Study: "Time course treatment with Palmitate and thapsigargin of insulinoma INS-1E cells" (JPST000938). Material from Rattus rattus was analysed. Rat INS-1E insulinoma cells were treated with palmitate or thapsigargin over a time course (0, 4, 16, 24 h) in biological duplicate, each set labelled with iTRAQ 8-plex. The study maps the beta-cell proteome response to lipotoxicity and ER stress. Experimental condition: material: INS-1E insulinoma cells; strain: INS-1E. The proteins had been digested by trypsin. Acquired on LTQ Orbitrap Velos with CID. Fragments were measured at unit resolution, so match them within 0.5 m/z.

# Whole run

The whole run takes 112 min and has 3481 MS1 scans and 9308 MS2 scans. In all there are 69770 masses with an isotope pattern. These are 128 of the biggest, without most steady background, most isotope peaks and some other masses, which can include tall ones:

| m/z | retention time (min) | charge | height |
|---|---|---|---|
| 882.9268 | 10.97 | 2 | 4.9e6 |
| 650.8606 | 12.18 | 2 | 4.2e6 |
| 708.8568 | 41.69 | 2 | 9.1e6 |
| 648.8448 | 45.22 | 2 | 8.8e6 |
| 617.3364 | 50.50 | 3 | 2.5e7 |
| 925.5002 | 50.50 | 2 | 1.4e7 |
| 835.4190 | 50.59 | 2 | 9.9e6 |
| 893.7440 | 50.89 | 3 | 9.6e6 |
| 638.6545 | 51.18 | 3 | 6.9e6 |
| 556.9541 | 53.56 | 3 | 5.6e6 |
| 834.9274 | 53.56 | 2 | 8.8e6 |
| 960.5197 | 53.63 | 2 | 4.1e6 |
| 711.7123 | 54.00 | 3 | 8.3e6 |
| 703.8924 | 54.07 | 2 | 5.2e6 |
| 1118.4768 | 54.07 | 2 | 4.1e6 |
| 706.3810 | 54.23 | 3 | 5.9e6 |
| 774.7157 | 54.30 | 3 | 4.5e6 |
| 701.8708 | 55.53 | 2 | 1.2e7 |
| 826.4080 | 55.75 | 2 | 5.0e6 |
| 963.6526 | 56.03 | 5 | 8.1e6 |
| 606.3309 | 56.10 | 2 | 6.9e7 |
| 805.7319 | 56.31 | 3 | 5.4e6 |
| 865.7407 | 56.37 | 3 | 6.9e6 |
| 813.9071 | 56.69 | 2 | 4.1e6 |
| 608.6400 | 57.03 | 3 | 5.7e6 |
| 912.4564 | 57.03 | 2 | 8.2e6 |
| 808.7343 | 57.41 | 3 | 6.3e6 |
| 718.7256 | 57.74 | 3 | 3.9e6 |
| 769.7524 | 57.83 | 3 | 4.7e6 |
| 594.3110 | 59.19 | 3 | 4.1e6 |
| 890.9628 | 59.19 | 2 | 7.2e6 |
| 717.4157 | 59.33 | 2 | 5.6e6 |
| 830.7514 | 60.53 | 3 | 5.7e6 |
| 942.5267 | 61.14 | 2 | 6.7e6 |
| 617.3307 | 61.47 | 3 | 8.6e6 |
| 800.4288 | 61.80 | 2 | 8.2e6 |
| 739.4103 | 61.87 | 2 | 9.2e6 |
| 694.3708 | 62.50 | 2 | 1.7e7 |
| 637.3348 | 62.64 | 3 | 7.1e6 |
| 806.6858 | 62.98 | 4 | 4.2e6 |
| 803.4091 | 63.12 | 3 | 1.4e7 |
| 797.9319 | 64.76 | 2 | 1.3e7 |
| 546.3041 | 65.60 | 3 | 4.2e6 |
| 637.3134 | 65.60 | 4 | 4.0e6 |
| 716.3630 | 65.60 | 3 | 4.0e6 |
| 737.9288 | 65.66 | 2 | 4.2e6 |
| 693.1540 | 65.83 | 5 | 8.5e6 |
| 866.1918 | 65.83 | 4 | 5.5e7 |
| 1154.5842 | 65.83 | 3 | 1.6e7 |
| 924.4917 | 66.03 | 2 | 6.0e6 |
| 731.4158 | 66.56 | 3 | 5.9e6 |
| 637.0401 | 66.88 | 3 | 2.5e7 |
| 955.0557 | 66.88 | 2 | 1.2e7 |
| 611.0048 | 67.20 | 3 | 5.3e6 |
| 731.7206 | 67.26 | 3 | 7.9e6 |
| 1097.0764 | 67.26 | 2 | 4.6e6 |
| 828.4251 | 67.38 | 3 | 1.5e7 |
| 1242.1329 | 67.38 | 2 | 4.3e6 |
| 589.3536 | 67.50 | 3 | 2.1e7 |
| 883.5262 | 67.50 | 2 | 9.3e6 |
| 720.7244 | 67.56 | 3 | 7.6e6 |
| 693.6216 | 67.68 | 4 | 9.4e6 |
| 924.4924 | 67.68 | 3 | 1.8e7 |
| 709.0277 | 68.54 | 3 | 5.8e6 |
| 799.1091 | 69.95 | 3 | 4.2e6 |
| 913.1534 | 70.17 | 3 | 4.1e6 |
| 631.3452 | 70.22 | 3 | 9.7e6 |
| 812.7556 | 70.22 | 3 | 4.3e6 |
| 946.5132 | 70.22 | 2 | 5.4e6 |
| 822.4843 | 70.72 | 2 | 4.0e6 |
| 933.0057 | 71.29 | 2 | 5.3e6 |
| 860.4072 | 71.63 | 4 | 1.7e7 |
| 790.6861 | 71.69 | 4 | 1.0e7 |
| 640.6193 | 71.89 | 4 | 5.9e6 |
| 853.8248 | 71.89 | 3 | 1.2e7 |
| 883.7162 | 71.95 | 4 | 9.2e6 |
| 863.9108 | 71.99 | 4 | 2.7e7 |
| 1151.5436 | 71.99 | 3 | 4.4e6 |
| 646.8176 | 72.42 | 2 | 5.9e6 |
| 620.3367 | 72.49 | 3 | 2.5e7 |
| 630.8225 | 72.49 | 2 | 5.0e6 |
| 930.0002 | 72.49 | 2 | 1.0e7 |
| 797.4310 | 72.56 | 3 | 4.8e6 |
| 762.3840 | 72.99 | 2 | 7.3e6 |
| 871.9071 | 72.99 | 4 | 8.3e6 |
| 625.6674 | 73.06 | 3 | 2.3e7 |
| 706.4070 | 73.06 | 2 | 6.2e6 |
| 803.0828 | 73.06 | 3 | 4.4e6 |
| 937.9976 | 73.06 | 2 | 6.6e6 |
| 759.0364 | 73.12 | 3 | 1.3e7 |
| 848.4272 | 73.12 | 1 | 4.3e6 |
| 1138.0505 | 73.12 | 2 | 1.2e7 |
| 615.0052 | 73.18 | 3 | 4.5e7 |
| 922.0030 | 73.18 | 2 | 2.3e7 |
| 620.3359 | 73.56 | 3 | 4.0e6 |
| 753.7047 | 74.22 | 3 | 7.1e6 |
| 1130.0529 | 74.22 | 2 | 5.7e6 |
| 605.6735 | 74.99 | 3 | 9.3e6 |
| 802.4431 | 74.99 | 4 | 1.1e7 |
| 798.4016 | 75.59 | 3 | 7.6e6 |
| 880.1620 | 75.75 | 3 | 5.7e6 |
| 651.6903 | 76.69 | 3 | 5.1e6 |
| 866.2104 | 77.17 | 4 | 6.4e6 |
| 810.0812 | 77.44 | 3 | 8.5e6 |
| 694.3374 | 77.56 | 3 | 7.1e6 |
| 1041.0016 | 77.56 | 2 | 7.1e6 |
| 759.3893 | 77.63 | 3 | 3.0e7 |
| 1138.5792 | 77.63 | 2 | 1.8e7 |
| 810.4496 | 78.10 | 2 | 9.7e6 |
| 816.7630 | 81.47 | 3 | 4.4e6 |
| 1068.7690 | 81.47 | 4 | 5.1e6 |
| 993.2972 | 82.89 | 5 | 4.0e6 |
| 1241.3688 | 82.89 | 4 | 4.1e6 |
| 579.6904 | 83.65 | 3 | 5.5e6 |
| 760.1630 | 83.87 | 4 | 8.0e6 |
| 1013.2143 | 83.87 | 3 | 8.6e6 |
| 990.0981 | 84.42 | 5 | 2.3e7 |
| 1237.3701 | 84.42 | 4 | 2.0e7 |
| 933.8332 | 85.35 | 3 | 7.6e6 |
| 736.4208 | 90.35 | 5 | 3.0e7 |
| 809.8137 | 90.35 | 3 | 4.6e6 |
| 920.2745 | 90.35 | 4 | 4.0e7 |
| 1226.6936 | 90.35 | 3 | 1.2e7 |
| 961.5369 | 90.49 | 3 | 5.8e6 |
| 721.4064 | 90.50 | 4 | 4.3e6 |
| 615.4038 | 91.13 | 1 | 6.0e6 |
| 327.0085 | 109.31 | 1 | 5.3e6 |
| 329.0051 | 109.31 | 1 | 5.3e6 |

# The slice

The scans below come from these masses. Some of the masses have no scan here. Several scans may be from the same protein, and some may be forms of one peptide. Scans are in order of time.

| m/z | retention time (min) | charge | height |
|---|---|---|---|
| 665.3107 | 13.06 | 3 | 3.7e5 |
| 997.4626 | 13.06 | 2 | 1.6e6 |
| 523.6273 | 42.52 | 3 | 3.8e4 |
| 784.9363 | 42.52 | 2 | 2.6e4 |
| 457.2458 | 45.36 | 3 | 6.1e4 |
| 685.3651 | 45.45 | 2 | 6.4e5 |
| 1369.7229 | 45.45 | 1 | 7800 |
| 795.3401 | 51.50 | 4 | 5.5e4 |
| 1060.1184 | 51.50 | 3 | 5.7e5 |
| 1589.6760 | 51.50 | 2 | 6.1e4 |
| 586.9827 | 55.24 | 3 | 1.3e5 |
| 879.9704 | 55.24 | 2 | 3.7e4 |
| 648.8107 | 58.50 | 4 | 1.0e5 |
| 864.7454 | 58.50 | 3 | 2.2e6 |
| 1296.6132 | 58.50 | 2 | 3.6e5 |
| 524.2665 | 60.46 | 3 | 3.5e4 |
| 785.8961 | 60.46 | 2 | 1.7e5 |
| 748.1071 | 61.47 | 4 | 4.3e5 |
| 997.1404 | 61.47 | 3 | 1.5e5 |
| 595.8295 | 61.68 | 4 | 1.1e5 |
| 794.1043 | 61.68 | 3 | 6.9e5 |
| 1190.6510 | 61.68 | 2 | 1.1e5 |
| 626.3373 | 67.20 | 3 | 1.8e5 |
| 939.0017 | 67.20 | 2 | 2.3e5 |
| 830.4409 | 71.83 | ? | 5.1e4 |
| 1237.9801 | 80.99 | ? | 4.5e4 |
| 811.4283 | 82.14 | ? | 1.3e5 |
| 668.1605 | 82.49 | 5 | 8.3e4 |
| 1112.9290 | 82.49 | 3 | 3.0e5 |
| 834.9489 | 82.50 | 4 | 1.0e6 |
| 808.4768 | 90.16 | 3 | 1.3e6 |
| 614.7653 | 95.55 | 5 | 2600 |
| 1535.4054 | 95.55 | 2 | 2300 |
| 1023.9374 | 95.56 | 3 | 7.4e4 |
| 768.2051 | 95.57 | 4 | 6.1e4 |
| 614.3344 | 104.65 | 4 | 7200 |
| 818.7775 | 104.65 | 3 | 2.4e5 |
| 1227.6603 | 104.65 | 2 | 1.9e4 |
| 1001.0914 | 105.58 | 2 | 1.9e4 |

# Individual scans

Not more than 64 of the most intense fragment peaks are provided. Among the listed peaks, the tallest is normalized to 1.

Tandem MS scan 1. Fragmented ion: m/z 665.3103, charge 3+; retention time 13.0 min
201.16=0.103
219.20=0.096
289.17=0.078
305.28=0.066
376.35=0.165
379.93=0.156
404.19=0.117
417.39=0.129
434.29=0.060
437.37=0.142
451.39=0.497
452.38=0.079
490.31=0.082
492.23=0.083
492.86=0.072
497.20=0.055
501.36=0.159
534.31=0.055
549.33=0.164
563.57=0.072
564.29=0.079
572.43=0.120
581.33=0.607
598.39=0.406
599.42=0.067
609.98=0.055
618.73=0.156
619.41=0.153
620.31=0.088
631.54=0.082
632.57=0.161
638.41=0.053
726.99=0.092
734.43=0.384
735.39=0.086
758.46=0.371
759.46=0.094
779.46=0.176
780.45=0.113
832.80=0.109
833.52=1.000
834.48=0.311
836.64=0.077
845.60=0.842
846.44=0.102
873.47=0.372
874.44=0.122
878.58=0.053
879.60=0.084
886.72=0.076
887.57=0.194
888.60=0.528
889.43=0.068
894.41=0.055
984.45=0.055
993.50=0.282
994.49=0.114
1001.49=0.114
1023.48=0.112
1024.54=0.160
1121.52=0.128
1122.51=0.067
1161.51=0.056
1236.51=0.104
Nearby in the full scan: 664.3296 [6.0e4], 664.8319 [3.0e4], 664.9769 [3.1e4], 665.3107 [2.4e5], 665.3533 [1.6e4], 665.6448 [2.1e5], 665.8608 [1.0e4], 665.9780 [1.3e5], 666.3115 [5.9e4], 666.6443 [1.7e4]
Matched peaks:
451.39: y1 +K(+304.21)
598.39: y2 +M(+15.99)
758.46: y3 +C(+57.02)
379.93: y3^2
873.47: y4 +D
437.37: y4^2
1001.49: y5 +Q
501.36: y5^2
1161.51: y6 +C(+57.02)
581.33: y6^2
376.35: b1 +(+304.21)-A
490.31: b2 +N
619.41: b3 +E
734.43: b4 +D
833.52: b5 +V
417.39: b5^2
993.50: b6 +C(+57.02)
497.20: b6^2
1121.52: b7 +Q
1236.51: b8 +D
618.73: b8^2
434.29: y1-NH3
984.45: y5-NH3
572.43: y6-H2O^2
609.98: b8-H2O^2
452.38: y1 13C
599.42: y2 13C
735.39: b4 13C
759.46: y3 13C
834.48: b5 13C
874.44: y4 13C
994.49: b6 13C
1122.51: b7 13C
Candidate sequences:
- (+304.21)-ANEDVC(+57.02)QDC(+57.02)M(+15.99)K(+304.21): 99%
From: Prosaposin (Psap, P10960, Rattus norvegicus)

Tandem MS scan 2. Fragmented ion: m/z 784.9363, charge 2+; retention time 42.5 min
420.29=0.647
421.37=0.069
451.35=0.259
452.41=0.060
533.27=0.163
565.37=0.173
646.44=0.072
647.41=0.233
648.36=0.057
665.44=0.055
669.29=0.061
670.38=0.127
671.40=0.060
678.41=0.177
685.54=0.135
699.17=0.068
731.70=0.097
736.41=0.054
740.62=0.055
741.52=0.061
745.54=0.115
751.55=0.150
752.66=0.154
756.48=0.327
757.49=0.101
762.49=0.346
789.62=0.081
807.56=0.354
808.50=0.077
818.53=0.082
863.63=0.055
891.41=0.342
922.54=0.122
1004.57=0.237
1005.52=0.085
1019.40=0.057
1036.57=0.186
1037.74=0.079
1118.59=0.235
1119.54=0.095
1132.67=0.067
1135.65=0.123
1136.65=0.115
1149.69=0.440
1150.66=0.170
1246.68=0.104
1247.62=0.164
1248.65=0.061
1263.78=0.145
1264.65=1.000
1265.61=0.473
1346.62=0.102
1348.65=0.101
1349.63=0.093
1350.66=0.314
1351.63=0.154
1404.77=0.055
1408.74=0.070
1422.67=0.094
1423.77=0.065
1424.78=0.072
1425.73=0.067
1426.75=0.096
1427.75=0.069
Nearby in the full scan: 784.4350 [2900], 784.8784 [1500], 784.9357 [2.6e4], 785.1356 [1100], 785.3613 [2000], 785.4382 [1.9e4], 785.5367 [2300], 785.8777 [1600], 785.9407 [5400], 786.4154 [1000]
Matched peaks:
451.35: y1 +K(+304.21)
565.37: y2 +N
678.41: y3 +I
807.56: y4 +E
922.54: y5 +D
1036.57: y6 +N
1149.69: y7 +L
420.29: b1 +(+304.21)-D
533.27: b2 +L
647.41: b3 +N
762.49: b4 +D
891.41: b5 +E
1004.57: b6 +I
1118.59: b7 +N
1132.67: y7-NH3
421.37: b1 13C
452.41: y1 13C
648.36: b3 13C
808.50: y4 13C
1005.52: b6 13C
1037.74: y6 13C
1119.54: b7 13C
1150.66: y7 13C
Candidate sequences:
- (+304.21)-DLNDEINK(+304.21): 99%
From: Pre-mRNA-splicing factor ISY1 homolog (Isy1, Q6AYB3, Rattus norvegicus)

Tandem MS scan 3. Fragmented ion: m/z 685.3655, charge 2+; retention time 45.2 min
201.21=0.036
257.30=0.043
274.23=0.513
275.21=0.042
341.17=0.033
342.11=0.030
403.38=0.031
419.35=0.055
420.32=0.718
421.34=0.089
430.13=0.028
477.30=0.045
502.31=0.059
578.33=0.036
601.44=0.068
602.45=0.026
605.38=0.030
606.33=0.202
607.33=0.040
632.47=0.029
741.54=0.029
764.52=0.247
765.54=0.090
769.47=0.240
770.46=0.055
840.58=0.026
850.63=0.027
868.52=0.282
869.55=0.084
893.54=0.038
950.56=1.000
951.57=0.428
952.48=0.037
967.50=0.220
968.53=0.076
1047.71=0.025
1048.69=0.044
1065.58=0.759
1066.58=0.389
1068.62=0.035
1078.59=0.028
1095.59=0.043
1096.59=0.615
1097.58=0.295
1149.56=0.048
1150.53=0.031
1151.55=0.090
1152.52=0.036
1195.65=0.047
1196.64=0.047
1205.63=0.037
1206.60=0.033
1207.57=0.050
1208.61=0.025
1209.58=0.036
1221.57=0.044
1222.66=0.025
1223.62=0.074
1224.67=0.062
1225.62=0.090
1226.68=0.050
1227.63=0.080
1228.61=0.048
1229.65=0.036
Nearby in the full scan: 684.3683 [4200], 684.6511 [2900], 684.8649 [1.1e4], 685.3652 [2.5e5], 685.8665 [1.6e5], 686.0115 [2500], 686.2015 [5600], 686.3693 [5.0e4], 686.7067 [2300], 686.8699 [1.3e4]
Matched peaks:
274.23: y2 +VR
403.38: y3 +E
502.31: y4 +V
601.44: y5 +V
764.52: y6 +Y
893.54: y7 +E
950.56: y8 +G
420.32: b1 +(+304.21)-D
477.30: b2 +G
606.33: b3 +E
769.47: b4 +Y
868.52: b5 +V
967.50: b6 +V
1096.59: b7 +E
1195.65: b8 +V
257.30: y2-NH3
850.63: b5-H2O
1078.59: b7-H2O
578.33: a3
1068.62: a7
421.34: b1 13C
602.45: y5 13C
607.33: b3 13C
765.54: y6 13C
770.46: b4 13C
869.55: b5 13C
951.57: y8 13C
968.53: b6 13C
1097.58: b7 13C
Candidate sequences:
- (+304.21)-DGEYVVEVR: 99%
From: Contactin-1 (Cntn1, Q63198, Rattus norvegicus)

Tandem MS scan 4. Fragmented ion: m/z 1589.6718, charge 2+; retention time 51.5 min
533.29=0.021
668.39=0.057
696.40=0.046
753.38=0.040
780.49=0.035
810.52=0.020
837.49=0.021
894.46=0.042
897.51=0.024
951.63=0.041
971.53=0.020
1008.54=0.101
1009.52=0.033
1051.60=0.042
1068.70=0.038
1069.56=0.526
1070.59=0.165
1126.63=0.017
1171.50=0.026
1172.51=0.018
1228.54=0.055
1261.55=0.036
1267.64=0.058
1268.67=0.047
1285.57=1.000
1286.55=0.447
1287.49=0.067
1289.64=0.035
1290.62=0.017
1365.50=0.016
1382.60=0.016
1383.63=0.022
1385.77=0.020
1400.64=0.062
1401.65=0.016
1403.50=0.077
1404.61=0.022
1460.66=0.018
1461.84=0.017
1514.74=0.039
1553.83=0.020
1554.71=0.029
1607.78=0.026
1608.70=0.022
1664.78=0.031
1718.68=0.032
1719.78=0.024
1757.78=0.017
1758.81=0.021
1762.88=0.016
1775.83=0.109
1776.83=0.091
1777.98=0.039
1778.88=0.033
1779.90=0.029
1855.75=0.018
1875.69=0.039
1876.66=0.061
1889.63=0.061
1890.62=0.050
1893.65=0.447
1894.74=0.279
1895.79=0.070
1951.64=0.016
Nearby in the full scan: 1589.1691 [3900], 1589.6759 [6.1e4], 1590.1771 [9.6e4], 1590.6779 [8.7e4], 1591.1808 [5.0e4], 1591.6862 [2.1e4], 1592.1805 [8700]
Matched peaks:
780.49: y8
837.49: y9 +G
894.46: y10 +G
951.63: y11 +G
1008.54: y12 +G
1171.50: y13 +Y
1228.54: y14 +G
1285.57: y15 +G
1400.64: y16 +D
1514.74: y17 +N
1718.68: y19 +FG
1775.83: y20 +G
533.29: b4
696.40: b5 +Y
753.38: b6 +G
810.52: b7 +G
897.51: b8 +S
1069.56: b10 +GD
1126.63: b11 +G
1289.64: b12 +Y
1403.50: b13 +N
1460.66: b14 +G
1607.78: b15 +F
1664.78: b16 +G
1893.65: b18 +ND
1267.64: y15-H2O
1382.60: y16-H2O
1383.63: y16-NH3
1554.71: y18-NH3
1757.78: y20-H2O
1758.81: y20-NH3
1051.60: b10-H2O
668.39: a5
1261.55: a12
1009.52: y12 13C
1070.59: b10 13C
1172.51: y13 13C
1268.67: y15-H2O 13C
1286.55: y15 13C
1290.62: b12 13C
1401.65: y16 13C
1404.61: b13 13C
1461.84: b14 13C
1608.70: b15 13C
1719.78: y19 13C
1776.83: y20 13C
1894.74: b18 13C
Candidate sequences:
- (+304.21)-GGGGYGGSGDGYNGFGNDGGYGGGGPGYSGGSR: 99%
From: Heterogeneous nuclear ribonucleoprotein A1 (Hnrnpa1, A6KD00, Rattus norvegicus)

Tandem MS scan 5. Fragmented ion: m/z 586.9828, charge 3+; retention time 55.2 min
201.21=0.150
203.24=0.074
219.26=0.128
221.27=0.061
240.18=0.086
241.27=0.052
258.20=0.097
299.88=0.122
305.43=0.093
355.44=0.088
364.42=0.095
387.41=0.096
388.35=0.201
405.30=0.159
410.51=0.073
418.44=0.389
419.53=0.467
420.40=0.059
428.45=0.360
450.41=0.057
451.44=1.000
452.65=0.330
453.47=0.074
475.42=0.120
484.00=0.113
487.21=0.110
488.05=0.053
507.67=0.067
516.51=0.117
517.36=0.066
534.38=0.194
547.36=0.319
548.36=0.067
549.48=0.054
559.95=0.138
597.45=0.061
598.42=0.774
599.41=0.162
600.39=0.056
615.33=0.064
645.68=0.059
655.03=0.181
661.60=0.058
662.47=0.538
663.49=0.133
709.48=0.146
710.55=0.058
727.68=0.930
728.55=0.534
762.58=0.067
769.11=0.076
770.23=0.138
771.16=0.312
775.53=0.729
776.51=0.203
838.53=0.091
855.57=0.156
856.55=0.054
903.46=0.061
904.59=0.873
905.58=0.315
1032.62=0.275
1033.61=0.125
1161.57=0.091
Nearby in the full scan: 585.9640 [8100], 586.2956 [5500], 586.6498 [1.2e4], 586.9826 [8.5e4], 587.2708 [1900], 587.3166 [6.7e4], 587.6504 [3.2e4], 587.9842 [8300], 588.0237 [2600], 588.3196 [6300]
Matched peaks:
451.44: y1 +K(+304.21)
598.42: y2 +M(+15.99)
299.88: y2^2
727.68: y3 +E
364.42: y3^2
855.57: y4 +Q
428.45: y4^2
418.44: b1 +(+304.21)-I
547.36: b2 +E
662.47: b3 +D
775.53: b4 +L
388.35: b4^2
904.59: b5 +E
1032.62: b6 +Q
1161.57: b7 +E
655.03: b8^2 +M(+15.99)
709.48: y3-H2O
838.53: y4-NH3
484.00: y5-H2O^2
548.36: b2 13C
599.41: y2 13C
663.49: b3 13C
728.55: y3 13C
776.51: b4 13C
856.55: y4 13C
905.58: b5 13C
1033.61: b6 13C
Candidate sequences:
- (+304.21)-IEDLEQEM(+15.99)K(+304.21): 99%
From: GRIP and coiled-coil domain-containing protein 2 (Gcc2, D3ZZL9, Rattus norvegicus)

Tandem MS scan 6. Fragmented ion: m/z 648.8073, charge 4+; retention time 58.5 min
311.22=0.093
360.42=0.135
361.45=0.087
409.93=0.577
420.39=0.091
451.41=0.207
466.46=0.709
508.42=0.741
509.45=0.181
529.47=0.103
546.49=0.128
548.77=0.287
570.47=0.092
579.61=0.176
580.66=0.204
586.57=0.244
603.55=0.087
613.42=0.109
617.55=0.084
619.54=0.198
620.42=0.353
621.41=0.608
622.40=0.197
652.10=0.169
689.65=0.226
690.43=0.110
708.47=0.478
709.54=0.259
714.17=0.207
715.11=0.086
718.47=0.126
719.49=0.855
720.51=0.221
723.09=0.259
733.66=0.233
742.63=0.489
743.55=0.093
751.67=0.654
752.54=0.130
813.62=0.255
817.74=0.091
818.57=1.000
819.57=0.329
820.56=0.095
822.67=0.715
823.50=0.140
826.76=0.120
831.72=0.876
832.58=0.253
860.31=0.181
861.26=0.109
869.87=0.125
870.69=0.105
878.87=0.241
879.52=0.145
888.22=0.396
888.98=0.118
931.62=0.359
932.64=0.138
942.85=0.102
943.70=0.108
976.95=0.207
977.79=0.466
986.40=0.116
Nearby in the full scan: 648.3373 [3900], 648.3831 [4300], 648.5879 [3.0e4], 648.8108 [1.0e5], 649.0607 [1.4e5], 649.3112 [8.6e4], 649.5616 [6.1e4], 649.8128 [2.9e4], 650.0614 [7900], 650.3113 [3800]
Matched peaks:
621.41: y5
708.47: y6 +S
579.61: y10^2
723.09: y13^2 +GTE
751.67: y14^2 +G
831.72: y15^2 +C(+57.02)
888.22: y16^2 +L
420.39: b1 +(+304.21)-D
620.42: b3 +AE
719.49: b4 +V
818.57: b5 +V
931.62: b6 +L
718.47: b11^2
622.40: y5 13C
709.54: y6 13C
720.51: b4 13C
819.57: b5 13C
932.64: b6 13C
Candidate sequences:
- (+304.21)-DAEVVLC(+57.02)GGTESM(+15.99)SQSPYSVR: 99%
From: 3-ketoacyl-CoA thiolase, mitochondrial (Acaa2, P13437, Rattus norvegicus)

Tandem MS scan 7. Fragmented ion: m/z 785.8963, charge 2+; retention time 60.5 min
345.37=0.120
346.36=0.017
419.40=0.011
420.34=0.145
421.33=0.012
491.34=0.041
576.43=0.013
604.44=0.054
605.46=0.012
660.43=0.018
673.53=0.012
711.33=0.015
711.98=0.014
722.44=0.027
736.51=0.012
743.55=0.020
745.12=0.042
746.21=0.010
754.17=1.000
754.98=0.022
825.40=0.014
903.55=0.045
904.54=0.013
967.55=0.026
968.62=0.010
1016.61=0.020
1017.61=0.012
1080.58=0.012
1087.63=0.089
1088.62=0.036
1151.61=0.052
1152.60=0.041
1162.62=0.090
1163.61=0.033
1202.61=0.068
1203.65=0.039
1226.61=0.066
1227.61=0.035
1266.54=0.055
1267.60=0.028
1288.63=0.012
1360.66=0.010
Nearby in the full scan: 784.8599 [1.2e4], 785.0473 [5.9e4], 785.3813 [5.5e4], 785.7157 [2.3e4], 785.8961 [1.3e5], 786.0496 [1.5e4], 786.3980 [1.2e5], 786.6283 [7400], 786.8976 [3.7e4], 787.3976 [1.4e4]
Matched peaks:
345.37: y3 +GLR
967.55: y8
1151.61: y10 +AI
420.34: b1 +(+304.21)-D
491.34: b2 +A
604.44: b3 +I
1226.61: b8
576.43: a3
421.33: b1 13C
605.46: b3 13C
968.62: y8 13C
1152.60: y10 13C
1227.61: b8 13C
Candidate sequences:
- (+304.21)-DAIC(+57.02)M(+15.99)SLDGLR: 99%
From: ARFGEF family member 3 (Arfgef3, A0A8I5ZMK5, Rattus norvegicus)

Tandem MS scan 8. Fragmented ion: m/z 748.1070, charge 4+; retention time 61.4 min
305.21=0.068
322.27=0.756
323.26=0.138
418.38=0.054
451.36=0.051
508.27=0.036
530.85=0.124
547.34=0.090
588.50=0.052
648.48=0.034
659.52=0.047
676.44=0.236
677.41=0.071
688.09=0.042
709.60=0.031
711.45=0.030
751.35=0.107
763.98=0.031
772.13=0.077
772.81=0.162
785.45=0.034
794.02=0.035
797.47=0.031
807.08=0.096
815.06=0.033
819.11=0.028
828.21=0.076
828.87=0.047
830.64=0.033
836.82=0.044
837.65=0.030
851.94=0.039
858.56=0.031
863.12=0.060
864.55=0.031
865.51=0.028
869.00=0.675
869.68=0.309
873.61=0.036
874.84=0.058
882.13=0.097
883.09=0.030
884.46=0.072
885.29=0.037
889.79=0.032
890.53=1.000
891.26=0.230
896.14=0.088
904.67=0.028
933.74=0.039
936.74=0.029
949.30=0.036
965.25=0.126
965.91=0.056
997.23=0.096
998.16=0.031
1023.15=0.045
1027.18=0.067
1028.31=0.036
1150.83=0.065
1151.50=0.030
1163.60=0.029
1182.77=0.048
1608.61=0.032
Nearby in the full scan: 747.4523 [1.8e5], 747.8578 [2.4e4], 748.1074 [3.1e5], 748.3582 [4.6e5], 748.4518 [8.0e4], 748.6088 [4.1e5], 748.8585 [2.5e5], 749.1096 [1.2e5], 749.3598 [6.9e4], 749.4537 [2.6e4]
Matched peaks:
322.27: y2 +FR
508.27: y4 +AD
751.35: y6 +NE
864.55: y7 +I
836.82: y14^2
965.25: y17^2 +GAE
1023.15: y18^2 +D
418.38: b1 +(+304.21)-L
547.34: b2 +E
676.44: b3 +E
530.85: b6^2 +LRD
882.13: b13^2
890.53: b21^3
305.21: y2-NH3
648.48: a3
677.41: b3 13C
Candidate sequences:
- (+304.21)-LEELRDGAESSRDSM(+15.99)EINEADFR: 99%
From: ARFGEF family member 3 (Arfgef3, A0A8I5ZMK5, Rattus norvegicus)

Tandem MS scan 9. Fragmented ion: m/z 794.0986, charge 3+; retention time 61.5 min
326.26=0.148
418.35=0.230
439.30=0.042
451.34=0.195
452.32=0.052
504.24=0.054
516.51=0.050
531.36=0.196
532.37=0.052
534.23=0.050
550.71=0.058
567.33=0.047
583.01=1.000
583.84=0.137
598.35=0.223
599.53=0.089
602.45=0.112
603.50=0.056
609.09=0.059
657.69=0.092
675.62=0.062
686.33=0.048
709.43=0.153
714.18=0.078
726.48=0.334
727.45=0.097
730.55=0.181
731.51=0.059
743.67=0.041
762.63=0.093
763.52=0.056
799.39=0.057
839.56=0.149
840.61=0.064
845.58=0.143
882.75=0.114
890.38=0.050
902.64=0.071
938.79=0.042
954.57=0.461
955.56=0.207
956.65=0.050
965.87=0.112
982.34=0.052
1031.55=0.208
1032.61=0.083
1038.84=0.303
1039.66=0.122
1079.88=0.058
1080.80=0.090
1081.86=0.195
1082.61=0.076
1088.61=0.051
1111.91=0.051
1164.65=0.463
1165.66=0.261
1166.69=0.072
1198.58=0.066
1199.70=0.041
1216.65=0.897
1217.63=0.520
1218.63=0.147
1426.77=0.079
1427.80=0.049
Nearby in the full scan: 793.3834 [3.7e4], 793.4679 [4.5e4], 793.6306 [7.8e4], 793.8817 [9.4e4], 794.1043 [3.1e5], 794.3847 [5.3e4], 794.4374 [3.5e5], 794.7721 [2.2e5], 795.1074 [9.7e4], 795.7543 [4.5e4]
Matched peaks:
451.34: y1 +K(+304.21)
598.35: y2 +M(+15.99)
726.48: y3 +Q
839.56: y4 +I
954.57: y5 +D
1164.65: y7 +PI
583.01: y7^2
675.62: y9^2 +GQ
982.34: y15^2
418.35: b1 +(+304.21)-I
531.36: b2 +L
602.45: b3 +A
730.55: b4 +Q
845.58: b5 +D
902.64: b6 +G
1031.55: b7 +E
1088.61: b8 +G
1216.65: b9 +Q
609.09: b9^2
657.69: b10^2 +P
1426.77: b11 +I
965.87: b15^2
709.43: y3-NH3
1198.58: b9-H2O
762.63: b12-H2O^2
452.32: y1 13C
532.37: b2 13C
599.53: y2 13C
603.50: b3 13C
727.45: y3 13C
731.51: b4 13C
840.61: y4 13C
955.56: y5 13C
1032.61: b7 13C
1165.66: y7 13C
1217.63: b9 13C
1427.80: b11 13C
Candidate sequences:
- (+304.21)-ILAQDGEGQPIDIQM(+15.99)K(+304.21): 90%
From: Filamin B (Flnb, A0A0G2JXT8, Rattus norvegicus)

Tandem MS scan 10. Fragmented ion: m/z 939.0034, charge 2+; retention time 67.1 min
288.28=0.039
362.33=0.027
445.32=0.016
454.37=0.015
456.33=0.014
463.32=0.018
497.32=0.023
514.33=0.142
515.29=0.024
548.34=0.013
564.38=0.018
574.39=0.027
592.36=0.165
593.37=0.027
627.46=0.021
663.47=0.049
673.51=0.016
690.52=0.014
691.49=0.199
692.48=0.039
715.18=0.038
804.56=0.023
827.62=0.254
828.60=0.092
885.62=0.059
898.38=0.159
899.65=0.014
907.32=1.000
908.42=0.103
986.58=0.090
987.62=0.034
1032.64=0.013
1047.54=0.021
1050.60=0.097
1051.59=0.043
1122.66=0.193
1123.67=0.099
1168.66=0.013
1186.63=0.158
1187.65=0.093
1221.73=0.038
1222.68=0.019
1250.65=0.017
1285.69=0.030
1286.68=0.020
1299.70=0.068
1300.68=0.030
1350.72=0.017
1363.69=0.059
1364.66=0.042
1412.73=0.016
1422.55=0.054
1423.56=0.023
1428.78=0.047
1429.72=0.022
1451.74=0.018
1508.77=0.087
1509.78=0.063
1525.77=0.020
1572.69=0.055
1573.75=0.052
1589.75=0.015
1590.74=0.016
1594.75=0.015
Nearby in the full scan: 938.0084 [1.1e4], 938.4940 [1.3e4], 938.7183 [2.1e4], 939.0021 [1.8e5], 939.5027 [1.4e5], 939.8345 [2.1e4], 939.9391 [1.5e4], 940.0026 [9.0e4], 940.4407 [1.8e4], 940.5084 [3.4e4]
Matched peaks:
288.28: y2 +LR
514.33: y4 +PE
627.46: y5 +I
827.62: y7 +SL
1186.63: y10 +PM(+15.99)D
1285.69: y11 +V
362.33: b1 +(+304.21)-G
463.32: b2 +T
592.36: b3 +E
691.49: b4 +V
1050.60: b7 +PM(+15.99)D
1250.65: b9 +SL
1363.69: b10 +I
497.32: y4-NH3
1168.66: y10-H2O
445.32: b2-H2O
574.39: b3-H2O
564.38: a3
663.47: a4
515.29: y4 13C
593.37: b3 13C
692.48: b4 13C
828.60: y7 13C
1051.59: b7 13C
1187.65: y10 13C
1286.68: y11 13C
1364.66: b10 13C
Candidate sequences:
- (+304.21)-GTEVPM(+15.99)DSLIPELR: 99%
From: ST18 C2H2C-type zinc finger transcription factor (St18, D3ZTP6, Rattus norvegicus)

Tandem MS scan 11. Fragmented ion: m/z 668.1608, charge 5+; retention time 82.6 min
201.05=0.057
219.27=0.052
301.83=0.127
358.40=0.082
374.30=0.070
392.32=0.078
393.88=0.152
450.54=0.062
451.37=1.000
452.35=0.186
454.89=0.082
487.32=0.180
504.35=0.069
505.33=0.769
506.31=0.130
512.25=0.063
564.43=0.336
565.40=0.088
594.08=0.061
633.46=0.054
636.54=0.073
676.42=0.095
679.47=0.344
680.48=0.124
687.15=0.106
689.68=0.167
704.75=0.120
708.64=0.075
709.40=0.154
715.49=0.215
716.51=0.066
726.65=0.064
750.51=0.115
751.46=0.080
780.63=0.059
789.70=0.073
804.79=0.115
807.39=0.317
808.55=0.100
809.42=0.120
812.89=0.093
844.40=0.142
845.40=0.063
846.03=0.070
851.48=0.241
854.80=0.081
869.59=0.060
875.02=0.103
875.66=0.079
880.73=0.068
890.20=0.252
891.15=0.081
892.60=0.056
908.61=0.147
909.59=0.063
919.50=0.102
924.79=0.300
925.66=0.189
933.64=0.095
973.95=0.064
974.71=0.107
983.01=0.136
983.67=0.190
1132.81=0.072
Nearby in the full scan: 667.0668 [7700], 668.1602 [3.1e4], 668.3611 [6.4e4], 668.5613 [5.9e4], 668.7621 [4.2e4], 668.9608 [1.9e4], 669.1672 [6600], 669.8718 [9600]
Matched peaks:
451.37: y1 +K(+304.21)
564.43: y2 +L
679.47: y3 +D
750.51: y4 +A
807.39: y5 +G
908.61: y6 +T
454.89: y6^2
636.54: y9^2 +ESF
687.15: y10^2 +T
812.89: y20^3
875.02: y22^3 +AD
392.32: b1 +(+304.21)-S
505.33: b2 +L
301.83: b3^2 +P
715.49: b4 +L
358.40: b4^2
854.80: b13^2
890.20: b14^2 +A
983.01: b16^2 +SV
487.32: b2-H2O
1132.81: b19-H2O^2
933.64: y15^2 or b15^2
452.35: y1 13C
506.31: b2 13C
565.40: y2 13C
680.48: y3 13C
716.51: b4 13C
808.55: y5 13C
909.59: y6 13C
Candidate sequences:
- (+304.21)-SLPLADDVDLQHVASVTESFTGADLK(+304.21): 99%
From: Peroxisomal ATPase PEX1 (Pex1, D3ZZB2, Rattus norvegicus)

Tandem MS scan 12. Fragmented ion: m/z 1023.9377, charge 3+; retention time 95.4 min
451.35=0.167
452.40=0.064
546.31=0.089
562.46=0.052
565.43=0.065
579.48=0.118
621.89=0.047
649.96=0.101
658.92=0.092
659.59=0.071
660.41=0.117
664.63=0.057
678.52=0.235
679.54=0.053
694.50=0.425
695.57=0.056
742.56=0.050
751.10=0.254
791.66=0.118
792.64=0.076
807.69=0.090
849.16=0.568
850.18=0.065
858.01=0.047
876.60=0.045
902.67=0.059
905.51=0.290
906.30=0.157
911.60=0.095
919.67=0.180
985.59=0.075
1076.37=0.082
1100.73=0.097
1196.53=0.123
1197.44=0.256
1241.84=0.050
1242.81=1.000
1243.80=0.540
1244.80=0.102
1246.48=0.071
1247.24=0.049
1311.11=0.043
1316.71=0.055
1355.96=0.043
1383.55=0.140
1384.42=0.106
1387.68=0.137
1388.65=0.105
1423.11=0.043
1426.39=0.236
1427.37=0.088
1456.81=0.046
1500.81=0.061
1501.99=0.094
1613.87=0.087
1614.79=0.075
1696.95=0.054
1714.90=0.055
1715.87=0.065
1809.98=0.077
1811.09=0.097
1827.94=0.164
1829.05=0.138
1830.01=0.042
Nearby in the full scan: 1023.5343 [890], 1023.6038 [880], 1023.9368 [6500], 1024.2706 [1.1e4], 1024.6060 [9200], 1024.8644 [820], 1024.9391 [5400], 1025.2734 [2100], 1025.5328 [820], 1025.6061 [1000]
Matched peaks:
451.35: y1 +K(+304.21)
579.48: y2 +Q
678.52: y3 +V
791.66: y4 +L
919.67: y5 +Q
1242.81: y8 +PLL
621.89: y8^2
1355.96: y9 +L
1456.81: y10 +T
546.31: b2 +(+304.21)-LQ
660.41: b3 +N
1100.73: b7
1316.71: b9 +SE
658.92: b9^2
1387.68: b10 +A
694.50: b10^2
1500.81: b11 +L
751.10: b11^2
1613.87: b12 +L
807.69: b12^2
1714.90: b13 +T
858.01: b13^2
1827.94: b14 +L
1076.37: b17^2 +PLL
1246.48: b20^2 +QLV
562.46: y2-NH3
902.67: y5-NH3
1696.95: b13-H2O
849.16: b13-H2O^2
1809.98: b14-H2O
905.51: b14-H2O^2
452.40: y1 13C
679.54: y3 13C
792.64: y4 13C
1243.80: y8 13C
1388.65: b10 13C
1614.79: b12 13C
1715.87: b13 13C
1829.05: b14 13C
Candidate sequences:
- (+304.21)-LQNPDLDSEALLTLPLLQLVQK(+304.21): 99%
From: Fatty-acid amide hydrolase 1 (Faah, P97612, Rattus norvegicus)

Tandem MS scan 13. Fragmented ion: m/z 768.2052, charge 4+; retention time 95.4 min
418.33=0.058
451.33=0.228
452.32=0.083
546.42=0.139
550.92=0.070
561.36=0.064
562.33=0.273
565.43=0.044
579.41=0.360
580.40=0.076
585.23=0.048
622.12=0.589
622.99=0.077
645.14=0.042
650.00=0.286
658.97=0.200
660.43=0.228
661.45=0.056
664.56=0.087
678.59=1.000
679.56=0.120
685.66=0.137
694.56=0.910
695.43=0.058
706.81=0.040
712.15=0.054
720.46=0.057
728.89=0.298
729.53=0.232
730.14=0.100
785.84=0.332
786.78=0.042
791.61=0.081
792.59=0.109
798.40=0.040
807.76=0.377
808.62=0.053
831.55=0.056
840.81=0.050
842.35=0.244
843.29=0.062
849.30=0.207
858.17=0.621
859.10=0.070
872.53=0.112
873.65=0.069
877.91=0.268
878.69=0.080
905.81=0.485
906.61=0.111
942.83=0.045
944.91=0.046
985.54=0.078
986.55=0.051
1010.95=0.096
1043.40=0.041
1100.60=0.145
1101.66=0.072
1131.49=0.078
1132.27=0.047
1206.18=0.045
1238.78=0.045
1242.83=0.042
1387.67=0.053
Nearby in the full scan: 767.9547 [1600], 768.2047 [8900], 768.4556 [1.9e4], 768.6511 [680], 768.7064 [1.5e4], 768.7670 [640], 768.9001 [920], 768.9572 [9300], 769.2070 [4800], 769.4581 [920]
Same neutral mass as scan 12, in a different charge state and at about the same time. The peaks in common include scan 12's b10^2, b12^2, b13^2, y1, y2, y4, y8 and y8^2.
Matched peaks:
451.33: y1 +K(+304.21)
579.41: y2 +Q
791.61: y4 +LV
1242.83: y8
622.12: y8^2
785.84: y11^2 +LTL
842.35: y12^2 +L
877.91: y13^2 +A
1043.40: y16^2 +DSE
418.33: b1 +(+304.21)-L
546.42: b2 +Q
660.43: b3 +N
872.53: b5 +PD
1100.60: b7 +LD
658.97: b9^2 +SE
1387.67: b10 +A
694.56: b10^2
807.76: b12^2 +LL
858.17: b13^2 +T
561.36: y2-H2O
562.33: y2-NH3
905.81: b14-H2O^2
678.59: y3 or y9^2
452.32: y1 13C
580.40: y2 13C
873.65: b5 13C
1101.66: b7 13C
Candidate sequences:
- (+304.21)-LQNPDLDSEALLTLPLLQLVQK(+304.21): 99%
From: Fatty-acid amide hydrolase 1 (Faah, P97612, Rattus norvegicus)

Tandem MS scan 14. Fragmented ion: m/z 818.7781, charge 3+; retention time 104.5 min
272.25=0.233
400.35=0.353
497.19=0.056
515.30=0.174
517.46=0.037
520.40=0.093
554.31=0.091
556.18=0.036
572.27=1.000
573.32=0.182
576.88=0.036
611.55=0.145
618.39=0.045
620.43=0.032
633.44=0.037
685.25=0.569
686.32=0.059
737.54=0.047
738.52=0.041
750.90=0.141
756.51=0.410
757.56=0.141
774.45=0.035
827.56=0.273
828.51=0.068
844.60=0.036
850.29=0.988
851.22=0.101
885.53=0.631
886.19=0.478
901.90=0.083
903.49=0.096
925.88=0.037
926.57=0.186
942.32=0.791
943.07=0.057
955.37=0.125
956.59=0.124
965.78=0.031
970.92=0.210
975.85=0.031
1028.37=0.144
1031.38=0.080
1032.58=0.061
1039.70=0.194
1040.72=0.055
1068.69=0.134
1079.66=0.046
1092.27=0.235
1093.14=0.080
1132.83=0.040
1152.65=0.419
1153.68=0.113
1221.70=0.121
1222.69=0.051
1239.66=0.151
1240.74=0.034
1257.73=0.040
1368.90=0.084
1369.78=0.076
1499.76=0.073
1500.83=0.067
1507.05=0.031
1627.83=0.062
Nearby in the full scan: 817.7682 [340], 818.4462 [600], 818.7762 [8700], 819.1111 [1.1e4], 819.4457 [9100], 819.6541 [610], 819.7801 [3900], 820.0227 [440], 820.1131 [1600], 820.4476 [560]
Matched peaks:
272.25: y2 +PR
400.35: y3 +Q
515.30: y4 +D
572.27: y5 +G
756.51: y7 +AL
827.56: y8 +A
1068.69: y10 +IQ
926.57: b5
1039.70: b6 +L
520.40: b6^2
1152.65: b7 +L
576.88: b7^2
1239.66: b8 +S
620.43: b8^2
750.90: b10^2 +FI
850.29: b12^2 +QA
885.53: b13^2 +A
942.32: b14^2 +L
970.92: b15^2 +G
1028.37: b16^2 +D
1092.27: b17^2 +Q
554.31: y5-H2O
517.46: b2-H2O
1221.70: b8-H2O
1368.90: b9-H2O
685.25: b9-H2O^2 or y6
573.32: y5 13C
757.56: y7 13C
828.51: y8 13C
1040.72: b6 13C
1153.68: b7 13C
1222.69: b8-H2O 13C
1240.74: b8 13C
1369.78: b9-H2O 13C
Candidate sequences:
- (+304.21)-ETYEVLLSFIQAALGDQPR: 99%
From: U5 small nuclear ribonucleoprotein 200 kDa helicase (Snrnp200, F1LNJ2, Rattus norvegicus)

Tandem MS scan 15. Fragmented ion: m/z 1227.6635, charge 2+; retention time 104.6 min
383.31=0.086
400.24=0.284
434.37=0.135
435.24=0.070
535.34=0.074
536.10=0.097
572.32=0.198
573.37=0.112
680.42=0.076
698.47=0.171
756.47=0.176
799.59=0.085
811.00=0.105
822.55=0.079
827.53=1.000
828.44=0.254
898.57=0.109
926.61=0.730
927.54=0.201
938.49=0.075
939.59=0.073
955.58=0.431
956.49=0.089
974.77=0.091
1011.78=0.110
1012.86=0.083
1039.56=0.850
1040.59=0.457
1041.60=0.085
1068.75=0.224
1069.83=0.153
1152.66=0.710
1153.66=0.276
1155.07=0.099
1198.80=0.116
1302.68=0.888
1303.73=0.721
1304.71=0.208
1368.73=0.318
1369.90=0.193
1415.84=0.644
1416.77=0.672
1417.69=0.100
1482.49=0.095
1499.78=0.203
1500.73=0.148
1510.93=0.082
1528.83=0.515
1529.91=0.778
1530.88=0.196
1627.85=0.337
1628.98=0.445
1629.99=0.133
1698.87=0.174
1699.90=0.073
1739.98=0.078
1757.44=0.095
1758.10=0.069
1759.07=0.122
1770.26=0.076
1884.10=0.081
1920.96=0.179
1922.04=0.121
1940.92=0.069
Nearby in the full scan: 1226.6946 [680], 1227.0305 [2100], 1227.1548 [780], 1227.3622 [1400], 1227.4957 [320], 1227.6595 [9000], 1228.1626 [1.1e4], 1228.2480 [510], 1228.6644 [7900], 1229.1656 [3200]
Same neutral mass as scan 14, at another charge and at about the same time. Shared peaks include that scan's b5, b6, b7, y3, y5, y7 and y10.
Matched peaks:
400.24: y3 +QPR
572.32: y5 +GD
756.47: y7 +AL
955.58: y9 +QA
1068.75: y10 +I
1302.68: y12 +SF
1415.84: y13 +L
1528.83: y14 +L
1627.85: y15 +V
434.37: b1 +(+304.21)-E
535.34: b2 +T
698.47: b3 +Y
926.61: b5 +EV
1039.56: b6 +L
1152.66: b7 +L
1499.78: b10 +SFI
1698.87: b12 +QA
1770.26: b13 +A
383.31: y3-NH3
938.49: y9-NH3
1510.93: y14-H2O
1739.98: y16-NH3
680.42: b3-H2O
1368.73: b9-H2O
799.59: a4
898.57: a5
827.53: y8 or b4
927.54: b5 13C
956.49: y9 13C
1040.59: b6 13C
1069.83: y10 13C
1153.66: b7 13C
1303.73: y12 13C
1369.90: b9-H2O 13C
1416.77: y13 13C
1500.73: b10 13C
1699.90: b12 13C
Candidate sequences:
- (+304.21)-ETYEVLLSFIQAALGDQPR: 99%
From: U5 small nuclear ribonucleoprotein 200 kDa helicase (Snrnp200, F1LNJ2, Rattus norvegicus)

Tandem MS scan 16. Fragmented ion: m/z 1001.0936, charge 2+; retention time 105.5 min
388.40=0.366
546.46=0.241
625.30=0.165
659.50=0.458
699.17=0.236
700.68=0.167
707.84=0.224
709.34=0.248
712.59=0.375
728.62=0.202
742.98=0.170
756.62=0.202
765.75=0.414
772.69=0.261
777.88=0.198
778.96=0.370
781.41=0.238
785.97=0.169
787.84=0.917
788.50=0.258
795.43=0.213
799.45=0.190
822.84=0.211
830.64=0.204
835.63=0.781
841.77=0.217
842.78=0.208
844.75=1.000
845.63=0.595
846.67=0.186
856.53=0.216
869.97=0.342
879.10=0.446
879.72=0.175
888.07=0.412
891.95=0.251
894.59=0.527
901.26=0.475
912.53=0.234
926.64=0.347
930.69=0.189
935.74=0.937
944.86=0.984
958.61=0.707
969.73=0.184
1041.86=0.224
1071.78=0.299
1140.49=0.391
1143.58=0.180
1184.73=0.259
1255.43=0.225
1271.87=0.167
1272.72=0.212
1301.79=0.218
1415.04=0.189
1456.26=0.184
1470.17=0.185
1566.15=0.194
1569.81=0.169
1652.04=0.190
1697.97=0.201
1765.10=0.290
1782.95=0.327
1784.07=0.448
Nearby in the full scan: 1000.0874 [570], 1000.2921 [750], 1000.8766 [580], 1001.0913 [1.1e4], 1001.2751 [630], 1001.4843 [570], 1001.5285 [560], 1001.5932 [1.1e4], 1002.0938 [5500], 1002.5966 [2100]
Matched peaks: nothing assigned
Candidate sequences: not identified

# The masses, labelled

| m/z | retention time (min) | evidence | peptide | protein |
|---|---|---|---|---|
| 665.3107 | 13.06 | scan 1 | (+304.21)-ANEDVC(+57.02)QDC(+57.02)M(+15.99)K(+304.21) | Psap |
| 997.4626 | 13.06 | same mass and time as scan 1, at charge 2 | (+304.21)-ANEDVC(+57.02)QDC(+57.02)M(+15.99)K(+304.21) | Psap |
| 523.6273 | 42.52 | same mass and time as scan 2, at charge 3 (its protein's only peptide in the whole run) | (+304.21)-DLNDEINK(+304.21) | Isy1 (rests on one peptide) |
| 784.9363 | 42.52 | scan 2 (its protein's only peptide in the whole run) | (+304.21)-DLNDEINK(+304.21) | Isy1 (rests on one peptide) |
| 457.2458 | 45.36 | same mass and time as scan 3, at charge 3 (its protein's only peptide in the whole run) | (+304.21)-DGEYVVEVR | Cntn1 (rests on one peptide) |
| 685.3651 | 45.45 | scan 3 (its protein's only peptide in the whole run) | (+304.21)-DGEYVVEVR | Cntn1 (rests on one peptide) |
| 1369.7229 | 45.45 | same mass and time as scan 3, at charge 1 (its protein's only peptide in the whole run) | (+304.21)-DGEYVVEVR | Cntn1 (rests on one peptide) |
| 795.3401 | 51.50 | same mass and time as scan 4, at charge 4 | (+304.21)-GGGGYGGSGDGYNGFGNDGGYGGGGPGYSGGSR | Hnrnpa1 |
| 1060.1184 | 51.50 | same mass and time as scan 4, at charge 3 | (+304.21)-GGGGYGGSGDGYNGFGNDGGYGGGGPGYSGGSR | Hnrnpa1 |
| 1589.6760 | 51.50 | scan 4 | (+304.21)-GGGGYGGSGDGYNGFGNDGGYGGGGPGYSGGSR | Hnrnpa1 |
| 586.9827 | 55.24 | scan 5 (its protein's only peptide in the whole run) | (+304.21)-IEDLEQEM(+15.99)K(+304.21) | Gcc2 (rests on one peptide) |
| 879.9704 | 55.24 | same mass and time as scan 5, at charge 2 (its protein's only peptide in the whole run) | (+304.21)-IEDLEQEM(+15.99)K(+304.21) | Gcc2 (rests on one peptide) |
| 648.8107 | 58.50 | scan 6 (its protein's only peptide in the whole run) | (+304.21)-DAEVVLC(+57.02)GGTESM(+15.99)SQSPYSVR | Acaa2 (rests on one peptide) |
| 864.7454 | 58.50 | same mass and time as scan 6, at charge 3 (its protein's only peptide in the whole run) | (+304.21)-DAEVVLC(+57.02)GGTESM(+15.99)SQSPYSVR | Acaa2 (rests on one peptide) |
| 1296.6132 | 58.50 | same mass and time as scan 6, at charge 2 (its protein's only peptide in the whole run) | (+304.21)-DAEVVLC(+57.02)GGTESM(+15.99)SQSPYSVR | Acaa2 (rests on one peptide) |
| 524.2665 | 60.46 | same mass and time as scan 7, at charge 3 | (+304.21)-DAIC(+57.02)M(+15.99)SLDGLR | Arfgef3 |
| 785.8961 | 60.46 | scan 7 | (+304.21)-DAIC(+57.02)M(+15.99)SLDGLR | Arfgef3 |
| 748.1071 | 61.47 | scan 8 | (+304.21)-LEELRDGAESSRDSM(+15.99)EINEADFR | Arfgef3 |
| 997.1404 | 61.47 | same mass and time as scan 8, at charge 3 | (+304.21)-LEELRDGAESSRDSM(+15.99)EINEADFR | Arfgef3 |
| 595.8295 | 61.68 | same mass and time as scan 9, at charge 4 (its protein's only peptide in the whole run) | (+304.21)-ILAQDGEGQPIDIQM(+15.99)K(+304.21) | Flnb (rests on one peptide) |
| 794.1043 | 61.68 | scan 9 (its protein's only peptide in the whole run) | (+304.21)-ILAQDGEGQPIDIQM(+15.99)K(+304.21) | Flnb (rests on one peptide) |
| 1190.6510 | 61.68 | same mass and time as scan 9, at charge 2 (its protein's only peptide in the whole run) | (+304.21)-ILAQDGEGQPIDIQM(+15.99)K(+304.21) | Flnb (rests on one peptide) |
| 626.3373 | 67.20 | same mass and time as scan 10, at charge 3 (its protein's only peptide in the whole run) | (+304.21)-GTEVPM(+15.99)DSLIPELR | St18 (rests on one peptide) |
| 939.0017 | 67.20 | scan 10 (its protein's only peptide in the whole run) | (+304.21)-GTEVPM(+15.99)DSLIPELR | St18 (rests on one peptide) |
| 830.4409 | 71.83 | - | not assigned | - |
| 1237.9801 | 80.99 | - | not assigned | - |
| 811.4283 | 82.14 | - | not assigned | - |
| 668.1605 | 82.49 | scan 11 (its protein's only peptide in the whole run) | (+304.21)-SLPLADDVDLQHVASVTESFTGADLK(+304.21) | Pex1 (rests on one peptide) |
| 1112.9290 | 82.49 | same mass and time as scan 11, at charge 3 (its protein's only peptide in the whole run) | (+304.21)-SLPLADDVDLQHVASVTESFTGADLK(+304.21) | Pex1 (rests on one peptide) |
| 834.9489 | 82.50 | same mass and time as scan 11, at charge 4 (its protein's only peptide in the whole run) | (+304.21)-SLPLADDVDLQHVASVTESFTGADLK(+304.21) | Pex1 (rests on one peptide) |
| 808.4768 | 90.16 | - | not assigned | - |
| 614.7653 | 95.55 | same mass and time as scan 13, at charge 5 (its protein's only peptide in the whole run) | (+304.21)-LQNPDLDSEALLTLPLLQLVQK(+304.21) | Faah (rests on one peptide) |
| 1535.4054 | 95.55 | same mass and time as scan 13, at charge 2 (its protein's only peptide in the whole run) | (+304.21)-LQNPDLDSEALLTLPLLQLVQK(+304.21) | Faah (rests on one peptide) |
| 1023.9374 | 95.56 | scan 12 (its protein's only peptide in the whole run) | (+304.21)-LQNPDLDSEALLTLPLLQLVQK(+304.21) | Faah (rests on one peptide) |
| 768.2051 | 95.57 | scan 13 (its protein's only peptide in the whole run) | (+304.21)-LQNPDLDSEALLTLPLLQLVQK(+304.21) | Faah (rests on one peptide) |
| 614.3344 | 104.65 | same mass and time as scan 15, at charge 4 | (+304.21)-ETYEVLLSFIQAALGDQPR | Snrnp200 |
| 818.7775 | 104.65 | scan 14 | (+304.21)-ETYEVLLSFIQAALGDQPR | Snrnp200 |
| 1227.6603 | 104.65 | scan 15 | (+304.21)-ETYEVLLSFIQAALGDQPR | Snrnp200 |
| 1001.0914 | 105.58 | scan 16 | not assigned | - |

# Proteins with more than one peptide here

- Scans 7 and 8: 2 peptides of ARFGEF family member 3 (Arfgef3, A0A8I5ZMK5, Rattus norvegicus). These scans cover residues 458-480 and 905-915 of its 2171 residues.